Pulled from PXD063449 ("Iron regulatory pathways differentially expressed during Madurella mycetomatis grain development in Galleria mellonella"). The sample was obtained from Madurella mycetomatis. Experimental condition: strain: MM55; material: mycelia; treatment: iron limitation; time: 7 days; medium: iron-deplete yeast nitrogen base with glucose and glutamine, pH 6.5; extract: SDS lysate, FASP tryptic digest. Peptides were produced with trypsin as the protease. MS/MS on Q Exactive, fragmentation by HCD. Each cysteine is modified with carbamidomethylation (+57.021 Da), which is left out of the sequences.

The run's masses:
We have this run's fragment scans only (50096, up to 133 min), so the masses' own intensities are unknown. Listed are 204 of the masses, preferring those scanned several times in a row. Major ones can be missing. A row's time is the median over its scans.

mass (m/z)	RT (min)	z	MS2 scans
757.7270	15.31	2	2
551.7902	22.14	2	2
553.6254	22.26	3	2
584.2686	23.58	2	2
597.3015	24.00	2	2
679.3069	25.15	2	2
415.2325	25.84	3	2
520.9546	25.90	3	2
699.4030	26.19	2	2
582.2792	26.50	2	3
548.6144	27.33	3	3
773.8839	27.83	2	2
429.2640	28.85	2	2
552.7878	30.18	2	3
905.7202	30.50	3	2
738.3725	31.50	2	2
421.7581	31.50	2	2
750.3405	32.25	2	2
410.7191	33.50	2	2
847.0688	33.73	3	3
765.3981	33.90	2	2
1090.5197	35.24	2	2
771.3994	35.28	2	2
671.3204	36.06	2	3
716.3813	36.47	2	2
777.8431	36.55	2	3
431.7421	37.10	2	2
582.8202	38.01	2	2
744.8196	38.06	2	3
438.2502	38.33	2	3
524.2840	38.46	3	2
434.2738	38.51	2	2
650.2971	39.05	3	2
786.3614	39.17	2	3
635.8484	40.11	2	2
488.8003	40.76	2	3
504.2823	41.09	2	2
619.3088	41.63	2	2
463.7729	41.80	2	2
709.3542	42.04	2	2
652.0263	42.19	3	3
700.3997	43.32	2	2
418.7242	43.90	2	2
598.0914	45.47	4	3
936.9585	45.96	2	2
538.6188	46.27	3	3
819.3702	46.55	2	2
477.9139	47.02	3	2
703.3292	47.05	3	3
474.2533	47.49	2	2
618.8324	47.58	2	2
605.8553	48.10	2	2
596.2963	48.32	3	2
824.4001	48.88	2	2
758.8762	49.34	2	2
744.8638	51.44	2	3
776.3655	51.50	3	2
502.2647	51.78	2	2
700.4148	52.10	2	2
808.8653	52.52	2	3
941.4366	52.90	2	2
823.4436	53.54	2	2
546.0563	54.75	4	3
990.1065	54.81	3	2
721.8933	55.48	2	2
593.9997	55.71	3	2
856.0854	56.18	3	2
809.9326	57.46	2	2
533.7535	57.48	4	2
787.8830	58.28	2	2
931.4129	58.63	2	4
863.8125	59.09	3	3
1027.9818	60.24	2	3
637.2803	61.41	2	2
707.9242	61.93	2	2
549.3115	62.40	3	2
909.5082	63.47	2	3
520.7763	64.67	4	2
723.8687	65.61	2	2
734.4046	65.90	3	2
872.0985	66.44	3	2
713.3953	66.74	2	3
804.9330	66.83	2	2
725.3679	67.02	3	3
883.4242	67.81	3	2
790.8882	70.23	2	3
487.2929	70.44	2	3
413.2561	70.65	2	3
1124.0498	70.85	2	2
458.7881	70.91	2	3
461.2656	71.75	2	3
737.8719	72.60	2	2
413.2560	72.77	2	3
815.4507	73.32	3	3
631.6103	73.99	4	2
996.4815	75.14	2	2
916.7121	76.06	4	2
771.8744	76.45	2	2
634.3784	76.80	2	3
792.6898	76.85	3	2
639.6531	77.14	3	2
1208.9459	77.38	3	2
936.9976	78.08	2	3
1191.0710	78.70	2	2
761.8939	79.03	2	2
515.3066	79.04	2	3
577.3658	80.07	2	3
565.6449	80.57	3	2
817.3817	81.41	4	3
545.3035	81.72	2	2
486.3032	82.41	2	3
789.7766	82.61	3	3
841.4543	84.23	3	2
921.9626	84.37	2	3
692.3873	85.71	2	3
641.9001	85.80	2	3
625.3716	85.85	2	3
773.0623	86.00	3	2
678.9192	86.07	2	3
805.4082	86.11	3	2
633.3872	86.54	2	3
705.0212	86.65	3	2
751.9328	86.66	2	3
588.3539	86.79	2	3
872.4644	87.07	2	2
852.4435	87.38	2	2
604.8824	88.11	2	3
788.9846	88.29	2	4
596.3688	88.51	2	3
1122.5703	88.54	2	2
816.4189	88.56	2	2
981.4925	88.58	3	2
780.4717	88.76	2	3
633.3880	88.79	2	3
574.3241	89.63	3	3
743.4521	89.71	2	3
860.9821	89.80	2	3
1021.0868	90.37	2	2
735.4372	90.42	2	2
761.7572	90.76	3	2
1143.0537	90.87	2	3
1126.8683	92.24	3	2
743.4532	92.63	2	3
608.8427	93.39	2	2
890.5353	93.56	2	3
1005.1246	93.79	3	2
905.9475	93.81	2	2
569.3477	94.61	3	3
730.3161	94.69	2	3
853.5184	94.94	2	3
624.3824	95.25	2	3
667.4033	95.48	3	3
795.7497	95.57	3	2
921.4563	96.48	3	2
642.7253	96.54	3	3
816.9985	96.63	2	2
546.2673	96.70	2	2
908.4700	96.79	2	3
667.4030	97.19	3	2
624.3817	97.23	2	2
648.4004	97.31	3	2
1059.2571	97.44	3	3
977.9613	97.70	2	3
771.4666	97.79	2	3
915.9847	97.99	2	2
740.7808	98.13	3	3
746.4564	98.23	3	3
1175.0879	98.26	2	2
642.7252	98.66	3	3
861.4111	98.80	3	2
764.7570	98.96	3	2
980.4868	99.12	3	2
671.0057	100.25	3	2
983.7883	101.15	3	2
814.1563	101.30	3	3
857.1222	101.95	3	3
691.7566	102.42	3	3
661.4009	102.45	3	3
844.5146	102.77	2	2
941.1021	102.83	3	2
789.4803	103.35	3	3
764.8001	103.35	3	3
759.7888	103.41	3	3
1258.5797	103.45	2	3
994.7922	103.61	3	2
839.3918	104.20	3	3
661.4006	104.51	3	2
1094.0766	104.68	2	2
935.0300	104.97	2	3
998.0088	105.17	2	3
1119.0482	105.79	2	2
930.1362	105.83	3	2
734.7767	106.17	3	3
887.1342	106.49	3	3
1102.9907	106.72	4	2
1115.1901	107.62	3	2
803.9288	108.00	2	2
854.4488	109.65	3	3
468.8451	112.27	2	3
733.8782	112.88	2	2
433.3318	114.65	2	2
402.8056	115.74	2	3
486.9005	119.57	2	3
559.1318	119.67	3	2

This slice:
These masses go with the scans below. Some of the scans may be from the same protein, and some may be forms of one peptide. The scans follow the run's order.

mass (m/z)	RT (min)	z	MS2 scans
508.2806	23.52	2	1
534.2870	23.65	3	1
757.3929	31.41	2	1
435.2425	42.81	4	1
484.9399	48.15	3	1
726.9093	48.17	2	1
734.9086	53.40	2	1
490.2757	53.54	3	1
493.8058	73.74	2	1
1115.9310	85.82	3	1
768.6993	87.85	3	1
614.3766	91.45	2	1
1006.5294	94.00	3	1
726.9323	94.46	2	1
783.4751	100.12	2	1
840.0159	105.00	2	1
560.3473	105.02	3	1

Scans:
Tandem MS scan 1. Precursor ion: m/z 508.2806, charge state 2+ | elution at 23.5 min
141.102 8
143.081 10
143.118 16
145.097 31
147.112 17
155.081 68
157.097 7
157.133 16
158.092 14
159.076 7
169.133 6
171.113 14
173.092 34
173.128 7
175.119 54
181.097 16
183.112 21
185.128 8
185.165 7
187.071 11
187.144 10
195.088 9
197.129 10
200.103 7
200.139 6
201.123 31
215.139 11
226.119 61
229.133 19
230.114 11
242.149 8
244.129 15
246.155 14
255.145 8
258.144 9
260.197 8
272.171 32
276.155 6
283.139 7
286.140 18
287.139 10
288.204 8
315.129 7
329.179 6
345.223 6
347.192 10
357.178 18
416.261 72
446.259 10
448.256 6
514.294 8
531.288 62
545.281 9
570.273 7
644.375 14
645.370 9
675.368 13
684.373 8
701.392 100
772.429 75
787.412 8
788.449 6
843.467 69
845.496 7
What it could be:
- ATAAGIDAVAR: very high, 99%
From: Stomatin-like protein 2, mitochondrial (MMYC01_202508, A0A175WDE0)
Identified fragments: y7 (701.392) | y8 (772.429) | y4 (416.261) | y9 (843.467) | b2-H2O (155.081) | y5 (531.288) | b3-H2O (226.119) | y1 (175.119) | b2 (173.092) | a2 (145.097) | AGID internal (357.178) | GID internal (286.140) | GI-CO internal (143.118) | b3 (244.129) | GI internal (171.113) | y6 (644.375) | y1-NH3 (158.092) | y2 (246.155) | DA internal (187.071) | AA internal (143.081) | y7-NH3 (684.373) | AGI internal (242.149) | DA-CO internal (159.076) | AAG internal (200.103) | y3 (345.223)

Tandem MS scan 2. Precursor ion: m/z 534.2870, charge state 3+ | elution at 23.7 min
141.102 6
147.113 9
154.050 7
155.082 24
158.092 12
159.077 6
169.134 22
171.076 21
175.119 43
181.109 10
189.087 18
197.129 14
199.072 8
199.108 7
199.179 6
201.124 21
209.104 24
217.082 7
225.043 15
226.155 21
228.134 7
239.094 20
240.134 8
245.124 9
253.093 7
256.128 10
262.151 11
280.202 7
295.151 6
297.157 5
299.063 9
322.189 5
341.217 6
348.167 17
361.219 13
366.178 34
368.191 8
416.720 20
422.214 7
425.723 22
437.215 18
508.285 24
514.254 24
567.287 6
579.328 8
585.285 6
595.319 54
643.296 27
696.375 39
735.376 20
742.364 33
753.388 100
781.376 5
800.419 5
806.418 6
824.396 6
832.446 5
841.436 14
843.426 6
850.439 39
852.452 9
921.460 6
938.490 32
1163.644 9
What it could be:
- DIHAPKPVVEAMHR isolated at M+1: very high, 99%
From: Stomatin-like protein 2, mitochondrial (MMYC01_202508, A0A175WDE0)
Identified fragments: y1 (175.119) | b3 (366.178) | y6 (742.364) | y8 (938.490) | y5 (643.296) | y4 (514.254) | a2 (201.124) | b4 (437.215) | b3-H2O (348.167) | y7 (841.436) | y1-NH3 (158.092) | y10 (1163.644) | b11^2 (579.328) | y2-NH3 (295.151) | y8-NH3 (921.460) | IHA internal (322.189)

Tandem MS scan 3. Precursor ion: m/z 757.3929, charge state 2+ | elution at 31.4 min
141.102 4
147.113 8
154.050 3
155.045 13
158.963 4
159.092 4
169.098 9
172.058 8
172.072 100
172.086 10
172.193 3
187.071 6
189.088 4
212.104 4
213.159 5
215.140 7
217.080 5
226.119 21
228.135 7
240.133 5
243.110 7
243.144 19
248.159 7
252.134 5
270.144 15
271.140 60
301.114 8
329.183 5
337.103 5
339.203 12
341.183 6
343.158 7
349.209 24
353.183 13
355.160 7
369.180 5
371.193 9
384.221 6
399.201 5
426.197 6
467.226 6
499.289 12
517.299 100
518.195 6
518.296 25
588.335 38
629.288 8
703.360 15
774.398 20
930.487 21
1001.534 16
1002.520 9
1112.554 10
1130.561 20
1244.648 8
What it could be:
- GNVIEAGVADAPATTK: very high, 99%
From: Stomatin-like protein 2, mitochondrial (MMYC01_202508, A0A175WDE0)
Identified fragments: y5 (517.299) | b2 (172.072) | b3 (271.140) | y6 (588.335) | y3 (349.209) | y10 (930.487) | y12 (1130.561) | y8 (774.398) | a3 (243.144) | y11 (1001.534) | y7 (703.360) | PAT internal (270.144) | b2-NH3 (155.045) | y5-H2O (499.289) | y12-H2O (1112.554) | IEAG internal (371.193) | AP internal (169.098) | y1 (147.113) | AGV internal (228.135) | y2 (248.159) | GVAD internal (343.158) | ADAP internal (355.160) | b4 (384.221) | AD internal (187.071) | APAT internal (341.183) | PAT-H2O internal (252.134) | APA internal (240.133) | VI internal (213.159) | AP-CO internal (141.102)

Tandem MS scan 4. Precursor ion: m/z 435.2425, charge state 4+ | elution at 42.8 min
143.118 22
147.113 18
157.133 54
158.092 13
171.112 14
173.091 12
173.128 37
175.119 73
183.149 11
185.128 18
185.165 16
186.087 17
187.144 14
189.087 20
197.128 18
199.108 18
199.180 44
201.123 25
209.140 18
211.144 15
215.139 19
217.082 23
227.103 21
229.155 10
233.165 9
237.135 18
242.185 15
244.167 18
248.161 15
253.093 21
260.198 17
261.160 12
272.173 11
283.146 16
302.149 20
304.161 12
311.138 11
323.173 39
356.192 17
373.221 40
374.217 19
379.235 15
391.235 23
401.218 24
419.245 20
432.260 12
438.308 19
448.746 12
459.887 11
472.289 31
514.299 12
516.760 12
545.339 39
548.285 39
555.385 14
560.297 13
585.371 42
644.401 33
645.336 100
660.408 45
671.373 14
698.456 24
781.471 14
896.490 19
What it could be:
- SEIGQLTLDHVLKER: very high, 99%
From: Stomatin-like protein 2, mitochondrial (MMYC01_202508, A0A175WDE0)
Identified fragments: b12-NH3^2 (645.336) | y1 (175.119) | y4 (545.339) | y5 (644.401) | y6^2 (391.235) | b2 (217.082) | a2 (189.087) | y7 (896.490) | y6 (781.471) | y1-NH3 (158.092) | y3 (432.260) | y7^2 (448.746) | y2 (304.161) | y6^3 (261.160)

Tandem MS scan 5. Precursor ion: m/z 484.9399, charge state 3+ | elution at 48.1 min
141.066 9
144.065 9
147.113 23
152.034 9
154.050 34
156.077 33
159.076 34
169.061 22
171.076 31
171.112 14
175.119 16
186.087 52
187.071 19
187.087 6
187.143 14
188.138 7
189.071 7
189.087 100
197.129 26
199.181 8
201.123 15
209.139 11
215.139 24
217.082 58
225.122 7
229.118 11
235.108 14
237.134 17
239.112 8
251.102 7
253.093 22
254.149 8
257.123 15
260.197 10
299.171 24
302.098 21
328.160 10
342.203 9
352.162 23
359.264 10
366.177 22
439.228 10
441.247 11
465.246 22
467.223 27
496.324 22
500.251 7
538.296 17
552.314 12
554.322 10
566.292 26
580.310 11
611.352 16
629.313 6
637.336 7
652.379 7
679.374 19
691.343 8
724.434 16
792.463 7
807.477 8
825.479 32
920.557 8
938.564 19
Compared with scan 4, the neutral mass is about 285.14 Da lighter. Shared peaks include scan 4's b2. Shifted by that mass: scan 4's y3 to 147.113 (y1 here), y4 to 260.197 (y2 here), y5 to 359.264 (y3 here), y6 to 496.324 (y4 here), y7 to 611.352 (y5 here).
What it could be:
- SEIGQLTLDHVLK: very high, 99%
From: Stomatin-like protein 2, mitochondrial (MMYC01_202508, A0A175WDE0)
Identified fragments: a2 (189.087) | b2 (217.082) | y7 (825.479) | TLDH internal (467.223) | IGQ internal (299.171) | y1 (147.113) | DHV internal (352.162) | y4 (496.324) | LDH internal (366.177) | LDHV internal (465.246) | y8 (938.564) | y5 (611.352) | y6 (724.434) | y2 (260.197) | y3 (359.264) | y7-H2O (807.477) | y8-H2O (920.557)

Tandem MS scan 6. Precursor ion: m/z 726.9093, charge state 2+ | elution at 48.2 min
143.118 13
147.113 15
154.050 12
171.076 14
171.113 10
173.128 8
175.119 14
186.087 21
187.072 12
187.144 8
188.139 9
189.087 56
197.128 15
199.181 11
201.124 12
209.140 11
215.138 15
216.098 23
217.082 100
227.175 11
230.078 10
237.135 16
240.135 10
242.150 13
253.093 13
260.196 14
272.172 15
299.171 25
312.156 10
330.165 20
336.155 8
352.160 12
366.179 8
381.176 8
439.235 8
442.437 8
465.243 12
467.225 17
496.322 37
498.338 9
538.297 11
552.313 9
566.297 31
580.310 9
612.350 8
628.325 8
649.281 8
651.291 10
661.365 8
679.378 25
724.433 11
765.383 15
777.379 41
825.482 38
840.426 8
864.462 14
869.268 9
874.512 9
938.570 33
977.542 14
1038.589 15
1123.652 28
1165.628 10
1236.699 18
The same neutral mass as scan 5, at another charge and at about the same time. Shared peaks include scan 5's b2, y1, y2, y4, y6, y7 and y8.
What it could be:
- SEIGQLTLDHVLK: very high, 99%
From: Stomatin-like protein 2, mitochondrial (MMYC01_202508, A0A175WDE0)
Identified fragments: b2 (217.082) | a2 (189.087) | y7 (825.482) | y4 (496.322) | y8 (938.570) | y10 (1123.652) | IGQ internal (299.171) | b3 (330.165) | TLDH internal (467.225) | y1 (147.113) | y2 (260.196) | LDHV internal (465.243) | DHV internal (352.160) | y6 (724.433) | b3-H2O (312.156) | LDH internal (366.179) | b6 (628.325)

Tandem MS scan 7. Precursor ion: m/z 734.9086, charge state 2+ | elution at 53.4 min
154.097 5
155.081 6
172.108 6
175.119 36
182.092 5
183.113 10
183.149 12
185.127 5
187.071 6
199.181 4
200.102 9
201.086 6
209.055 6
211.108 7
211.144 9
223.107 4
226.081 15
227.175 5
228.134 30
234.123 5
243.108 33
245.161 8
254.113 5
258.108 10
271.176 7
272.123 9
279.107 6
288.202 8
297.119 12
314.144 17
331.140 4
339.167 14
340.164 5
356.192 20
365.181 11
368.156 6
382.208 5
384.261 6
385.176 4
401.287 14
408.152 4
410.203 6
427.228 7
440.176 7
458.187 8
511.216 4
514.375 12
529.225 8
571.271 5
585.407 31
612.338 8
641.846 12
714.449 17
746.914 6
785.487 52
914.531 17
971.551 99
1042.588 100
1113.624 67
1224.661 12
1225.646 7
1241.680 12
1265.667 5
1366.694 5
What it could be:
- INQAAGEAEAILLR: very high, 99%
From: Stomatin-like protein 2, mitochondrial (MMYC01_202508, A0A175WDE0)
Identified fragments: y10 (1042.588) | y9 (971.551) | y11 (1113.624) | y7 (785.487) | y1 (175.119) | NQ internal (243.108) | y5 (585.407) | b2 (228.134) | b3 (356.192) | y6 (714.449) | NQA internal (314.144) | y8 (914.531) | y3 (401.287) | b3-NH3 (339.167) | y12-NH3 (1224.661) | y4 (514.375) | y12 (1241.680) | AGE internal (258.108) | AEA internal (272.123) | QA internal (200.102) | y12-H2O^2 (612.338) | y2 (288.202) | b4 (427.228) | b2-NH3 (211.108) | y2-NH3 (271.176) | EA internal (201.086) | QA-CO internal (172.108) | y3-NH3 (384.261) | GE internal (187.071) | b4-NH3 (410.203) | IL internal (227.175) | AEA-H2O internal (254.113) | AI internal (185.127) | IL-CO internal (199.181)

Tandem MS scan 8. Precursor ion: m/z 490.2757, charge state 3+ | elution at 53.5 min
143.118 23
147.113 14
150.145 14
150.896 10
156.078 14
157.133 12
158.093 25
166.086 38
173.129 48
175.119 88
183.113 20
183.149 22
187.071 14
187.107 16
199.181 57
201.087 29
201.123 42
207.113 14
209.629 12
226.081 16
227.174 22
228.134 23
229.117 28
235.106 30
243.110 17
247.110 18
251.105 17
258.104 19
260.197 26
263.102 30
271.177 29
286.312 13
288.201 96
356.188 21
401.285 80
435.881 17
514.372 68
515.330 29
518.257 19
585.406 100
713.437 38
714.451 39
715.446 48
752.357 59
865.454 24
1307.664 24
Same neutral mass as scan 7, in a different charge state and at about the same time. The peaks in common include scan 7's b2, b3, y1, y2, y3, y4, y5 and y6.
What it could be:
- INQAAGEAEAILLR: very high, 99%
From: Stomatin-like protein 2, mitochondrial (MMYC01_202508, A0A175WDE0)
Identified fragments: y5 (585.406) | y2 (288.201) | y1 (175.119) | y3 (401.285) | y4 (514.372) | y6 (714.451) | y2-NH3 (271.177) | y1-NH3 (158.093) | b2 (228.134) | b3 (356.188)

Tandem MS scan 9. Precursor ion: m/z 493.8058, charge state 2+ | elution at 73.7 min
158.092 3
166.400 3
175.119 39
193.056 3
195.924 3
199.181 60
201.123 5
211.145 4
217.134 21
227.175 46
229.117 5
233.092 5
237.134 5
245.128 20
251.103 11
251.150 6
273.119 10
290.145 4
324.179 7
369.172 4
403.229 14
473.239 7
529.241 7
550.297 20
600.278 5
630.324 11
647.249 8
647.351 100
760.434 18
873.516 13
What it could be:
- ILIPFLDR: very high, 99%
From: Stomatin-like protein 2, mitochondrial (MMYC01_202508, A0A175WDE0)
Identified fragments: y5 (647.351) | a2 (199.181) | b2 (227.175) | y1 (175.119) | PF-CO internal (217.134) | y4 (550.297) | PF internal (245.128) | y6 (760.434) | y3 (403.229) | y7 (873.516) | y5-NH3 (630.324) | y2-NH3 (273.119) | PFLD internal (473.239) | y5^2 (324.179) | LD-CO internal (201.123) | LD internal (229.117) | y2 (290.145) | IP internal (211.145) | y1-NH3 (158.092)

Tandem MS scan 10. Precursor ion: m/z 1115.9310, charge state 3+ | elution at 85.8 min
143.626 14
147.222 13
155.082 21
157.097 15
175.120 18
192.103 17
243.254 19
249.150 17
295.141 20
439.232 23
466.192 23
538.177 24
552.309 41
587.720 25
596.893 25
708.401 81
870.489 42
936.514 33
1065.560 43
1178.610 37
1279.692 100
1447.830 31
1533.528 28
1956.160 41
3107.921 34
What it could be:
- SLKEVAIEIPSQSAITADNVTLELDGVLYTR: high, 90%
From: Stomatin-like protein 2, mitochondrial (MMYC01_202508, A0A175WDE0)
Identified fragments: y11 (1279.692) | y6 (708.401) | y9 (1065.560) | b8 (870.489) | y4 (552.309) | y8 (936.514) | y3 (439.232) | y1 (175.120) | GV internal (157.097)

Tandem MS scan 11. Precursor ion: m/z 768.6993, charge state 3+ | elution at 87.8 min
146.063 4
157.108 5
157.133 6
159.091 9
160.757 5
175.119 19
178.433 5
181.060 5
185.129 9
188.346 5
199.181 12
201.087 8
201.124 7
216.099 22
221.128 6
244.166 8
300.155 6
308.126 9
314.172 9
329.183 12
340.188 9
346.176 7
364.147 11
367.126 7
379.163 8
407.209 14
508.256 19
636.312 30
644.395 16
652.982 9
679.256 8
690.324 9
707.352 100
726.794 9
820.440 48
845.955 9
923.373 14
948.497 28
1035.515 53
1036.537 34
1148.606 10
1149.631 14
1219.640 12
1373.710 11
What it could be:
- ASYGVEDAEYAISQLAQTTMR: very high, 99%
From: Stomatin-like protein 2, mitochondrial (MMYC01_202508, A0A175WDE0)
Identified fragments: y6 (707.352) | y9 (1035.515) | y7 (820.440) | y5 (636.312) | y8 (948.497) | SQ internal (216.099) | y1 (175.119) | y4 (508.256) | y3 (407.209) | ISQ internal (329.183) | y11 (1219.640) | y10 (1148.606) | y6-NH3 (690.324) | AI internal (185.129) | SYG internal (308.126) | b4 (379.163) | AE internal (201.087) | IS internal (201.124) | AI-CO internal (157.133) | y1-H2O (157.108)

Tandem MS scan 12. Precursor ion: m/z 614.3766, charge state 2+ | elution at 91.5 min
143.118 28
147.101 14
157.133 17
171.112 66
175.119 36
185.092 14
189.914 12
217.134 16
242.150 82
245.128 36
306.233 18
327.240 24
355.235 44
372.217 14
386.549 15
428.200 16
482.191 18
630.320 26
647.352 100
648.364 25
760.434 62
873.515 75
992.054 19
Relative to scan 9, this peptide measures about 241.14 Da heavier. The peaks in common include that scan's y1, y5, y6 and y7.
What it could be:
- GLAILIPFLDR: very high, 99%
From: Stomatin-like protein 2, mitochondrial (MMYC01_202508, A0A175WDE0)
Identified fragments: y5 (647.352) | b3 (242.150) | y7 (873.515) | b2 (171.112) | y6 (760.434) | b4 (355.235) | y1 (175.119) | PF internal (245.128) | a2 (143.118) | y5-NH3 (630.320) | a4 (327.240) | PF-CO internal (217.134)

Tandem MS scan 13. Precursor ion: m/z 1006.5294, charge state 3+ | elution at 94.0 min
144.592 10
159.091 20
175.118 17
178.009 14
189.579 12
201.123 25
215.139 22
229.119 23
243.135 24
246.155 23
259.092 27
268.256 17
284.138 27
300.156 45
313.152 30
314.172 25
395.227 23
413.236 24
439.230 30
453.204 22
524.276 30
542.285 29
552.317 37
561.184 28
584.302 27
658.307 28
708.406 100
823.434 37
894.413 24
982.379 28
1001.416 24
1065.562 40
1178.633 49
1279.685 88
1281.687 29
Against scan 10, this peptide measures about 328.20 Da lighter. Shared peaks include scan 10's y1, y3, y4, y6, y9 and y11. Shifted by that mass: that scan's b8 to 542.285 (b5 here).
What it could be:
- EVAIEIPSQSAITADNVTLELDGVLYTR: high, 90%
From: Stomatin-like protein 2, mitochondrial (MMYC01_202508, A0A175WDE0)
Identified fragments: y6 (708.406) | y11 (1279.685) | y10 (1178.633) | b3 (300.156) | y9 (1065.562) | y7 (823.434) | y4 (552.317) | PSQ internal (313.152) | y3 (439.230) | b5-H2O (524.276) | b5 (542.285) | PSQSAI internal (584.302) | AIE internal (314.172) | a2 (201.123) | b4 (413.236) | IE internal (243.135) | b2 (229.119) | b4-H2O (395.227) | IT internal (215.139) | y1 (175.118)

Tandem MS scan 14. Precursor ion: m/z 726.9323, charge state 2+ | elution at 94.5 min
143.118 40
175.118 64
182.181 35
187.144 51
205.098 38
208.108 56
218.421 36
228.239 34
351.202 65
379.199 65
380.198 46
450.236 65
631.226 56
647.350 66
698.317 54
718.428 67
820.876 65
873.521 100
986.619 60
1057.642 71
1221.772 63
Compared with scan 12, this peptide measures about 225.11 Da heavier. The peaks in common include that scan's y1, y5 and y7.
What it could be:
- QPGLAILIPFLDR: high, 90%
From: Stomatin-like protein 2, mitochondrial (MMYC01_202508, A0A175WDE0)
Identified fragments: y7 (873.521) | y9 (1057.642) | p-NH3^2 (718.428) | y5 (647.350) | b4-NH3 (379.199) | b5-NH3 (450.236) | y1 (175.118) | y8 (986.619) | b2-H2O (208.108)

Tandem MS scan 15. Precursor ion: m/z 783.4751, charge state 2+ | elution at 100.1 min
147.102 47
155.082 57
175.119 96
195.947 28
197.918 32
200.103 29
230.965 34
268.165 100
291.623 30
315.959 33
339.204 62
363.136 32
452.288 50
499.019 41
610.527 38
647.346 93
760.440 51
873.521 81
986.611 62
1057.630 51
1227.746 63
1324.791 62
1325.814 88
Against scan 14, the neutral mass is about 113.09 Da heavier. Recurring here: that scan's y1, y5, y7, y8 and y9.
What it could be:
- LQPGLAILIPFLDR: very high, 99%
From: Stomatin-like protein 2, mitochondrial (MMYC01_202508, A0A175WDE0)
Identified fragments: PGL internal (268.165) | y1 (175.119) | y5 (647.346) | y7 (873.521) | y11 (1227.746) | y8 (986.611) | y12 (1324.791) | b3 (339.204) | PG internal (155.082) | y6 (760.440) | y9 (1057.630) | PGLAI internal (452.288)

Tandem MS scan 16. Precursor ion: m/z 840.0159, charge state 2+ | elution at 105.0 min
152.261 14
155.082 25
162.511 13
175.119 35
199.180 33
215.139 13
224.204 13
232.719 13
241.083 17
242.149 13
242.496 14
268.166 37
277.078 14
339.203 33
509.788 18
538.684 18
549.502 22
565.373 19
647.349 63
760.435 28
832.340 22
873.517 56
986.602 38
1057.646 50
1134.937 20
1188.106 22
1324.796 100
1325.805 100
Compared with scan 15, this peptide measures about 113.08 Da heavier. Recurring here: scan 15's y1, y5, y6, y7, y8, y9 and y12.
What it could be:
- ILQPGLAILIPFLDR: very high, 99%
From: Stomatin-like protein 2, mitochondrial (MMYC01_202508, A0A175WDE0)
Identified fragments: y12+i (1325.805) | y12 (1324.796) | y5 (647.349) | y7 (873.517) | y9 (1057.646) | y8 (986.602) | PGL internal (268.166) | y1 (175.119) | a2 (199.180) | LQP internal (339.203) | y6 (760.435) | PG internal (155.082) | PGLAIL internal (565.373) | LQ internal (242.149)

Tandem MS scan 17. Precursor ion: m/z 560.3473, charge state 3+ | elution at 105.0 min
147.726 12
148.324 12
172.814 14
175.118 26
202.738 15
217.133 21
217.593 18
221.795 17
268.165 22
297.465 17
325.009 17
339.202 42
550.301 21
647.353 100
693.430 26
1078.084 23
Against scan 12, this peptide measures about 451.28 Da heavier. Shared peaks include that scan's y1 and y5. Shifted by that mass: scan 12's b3 to 693.430 (b7 here).
What it could be:
- ILQPGLAILIPFLDR: high, 90%
From: Stomatin-like protein 2, mitochondrial (MMYC01_202508, A0A175WDE0)
Identified fragments: y5 (647.353) | LQP internal (339.202) | b7 (693.430) | y1 (175.118) | PGL internal (268.165) | y4 (550.301)

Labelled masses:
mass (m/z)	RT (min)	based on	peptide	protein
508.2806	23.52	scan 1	ATAAGIDAVAR	Stomatin-like protein 2, mitochondrial (A0A175WDE0)
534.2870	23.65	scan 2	DIHAPKPVVEAMHR isolated at M+1	Stomatin-like protein 2, mitochondrial (A0A175WDE0)
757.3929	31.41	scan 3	GNVIEAGVADAPATTK	Stomatin-like protein 2, mitochondrial (A0A175WDE0)
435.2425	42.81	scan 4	SEIGQLTLDHVLKER	Stomatin-like protein 2, mitochondrial (A0A175WDE0)
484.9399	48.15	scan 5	SEIGQLTLDHVLK	Stomatin-like protein 2, mitochondrial (A0A175WDE0)
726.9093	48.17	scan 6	SEIGQLTLDHVLK	Stomatin-like protein 2, mitochondrial (A0A175WDE0)
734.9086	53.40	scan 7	INQAAGEAEAILLR	Stomatin-like protein 2, mitochondrial (A0A175WDE0)
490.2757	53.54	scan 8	INQAAGEAEAILLR	Stomatin-like protein 2, mitochondrial (A0A175WDE0)
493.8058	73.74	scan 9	ILIPFLDR	Stomatin-like protein 2, mitochondrial (A0A175WDE0)
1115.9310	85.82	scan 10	SLKEVAIEIPSQSAITADNVTLELDGVLYTR	Stomatin-like protein 2, mitochondrial (A0A175WDE0)
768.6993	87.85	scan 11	ASYGVEDAEYAISQLAQTTMR	Stomatin-like protein 2, mitochondrial (A0A175WDE0)
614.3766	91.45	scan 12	GLAILIPFLDR	Stomatin-like protein 2, mitochondrial (A0A175WDE0)
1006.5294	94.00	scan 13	EVAIEIPSQSAITADNVTLELDGVLYTR	Stomatin-like protein 2, mitochondrial (A0A175WDE0)
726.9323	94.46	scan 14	QPGLAILIPFLDR	Stomatin-like protein 2, mitochondrial (A0A175WDE0)
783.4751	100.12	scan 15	LQPGLAILIPFLDR	Stomatin-like protein 2, mitochondrial (A0A175WDE0)
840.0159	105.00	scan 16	ILQPGLAILIPFLDR	Stomatin-like protein 2, mitochondrial (A0A175WDE0)
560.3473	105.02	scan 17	ILQPGLAILIPFLDR	Stomatin-like protein 2, mitochondrial (A0A175WDE0)

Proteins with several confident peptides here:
- Scans 1, 2, 3, 4, 5, 6, 7, 8, 9, 10, 11, 12, 13, 14, 15, 16 and 17: 14 peptides of Stomatin-like protein 2, mitochondrial (MMYC01_202508, A0A175WDE0). These scans cover residues 113-127, 133-163, 170-205, 234-247, 292-305, 308-318 and 392-407 of its 415 residues.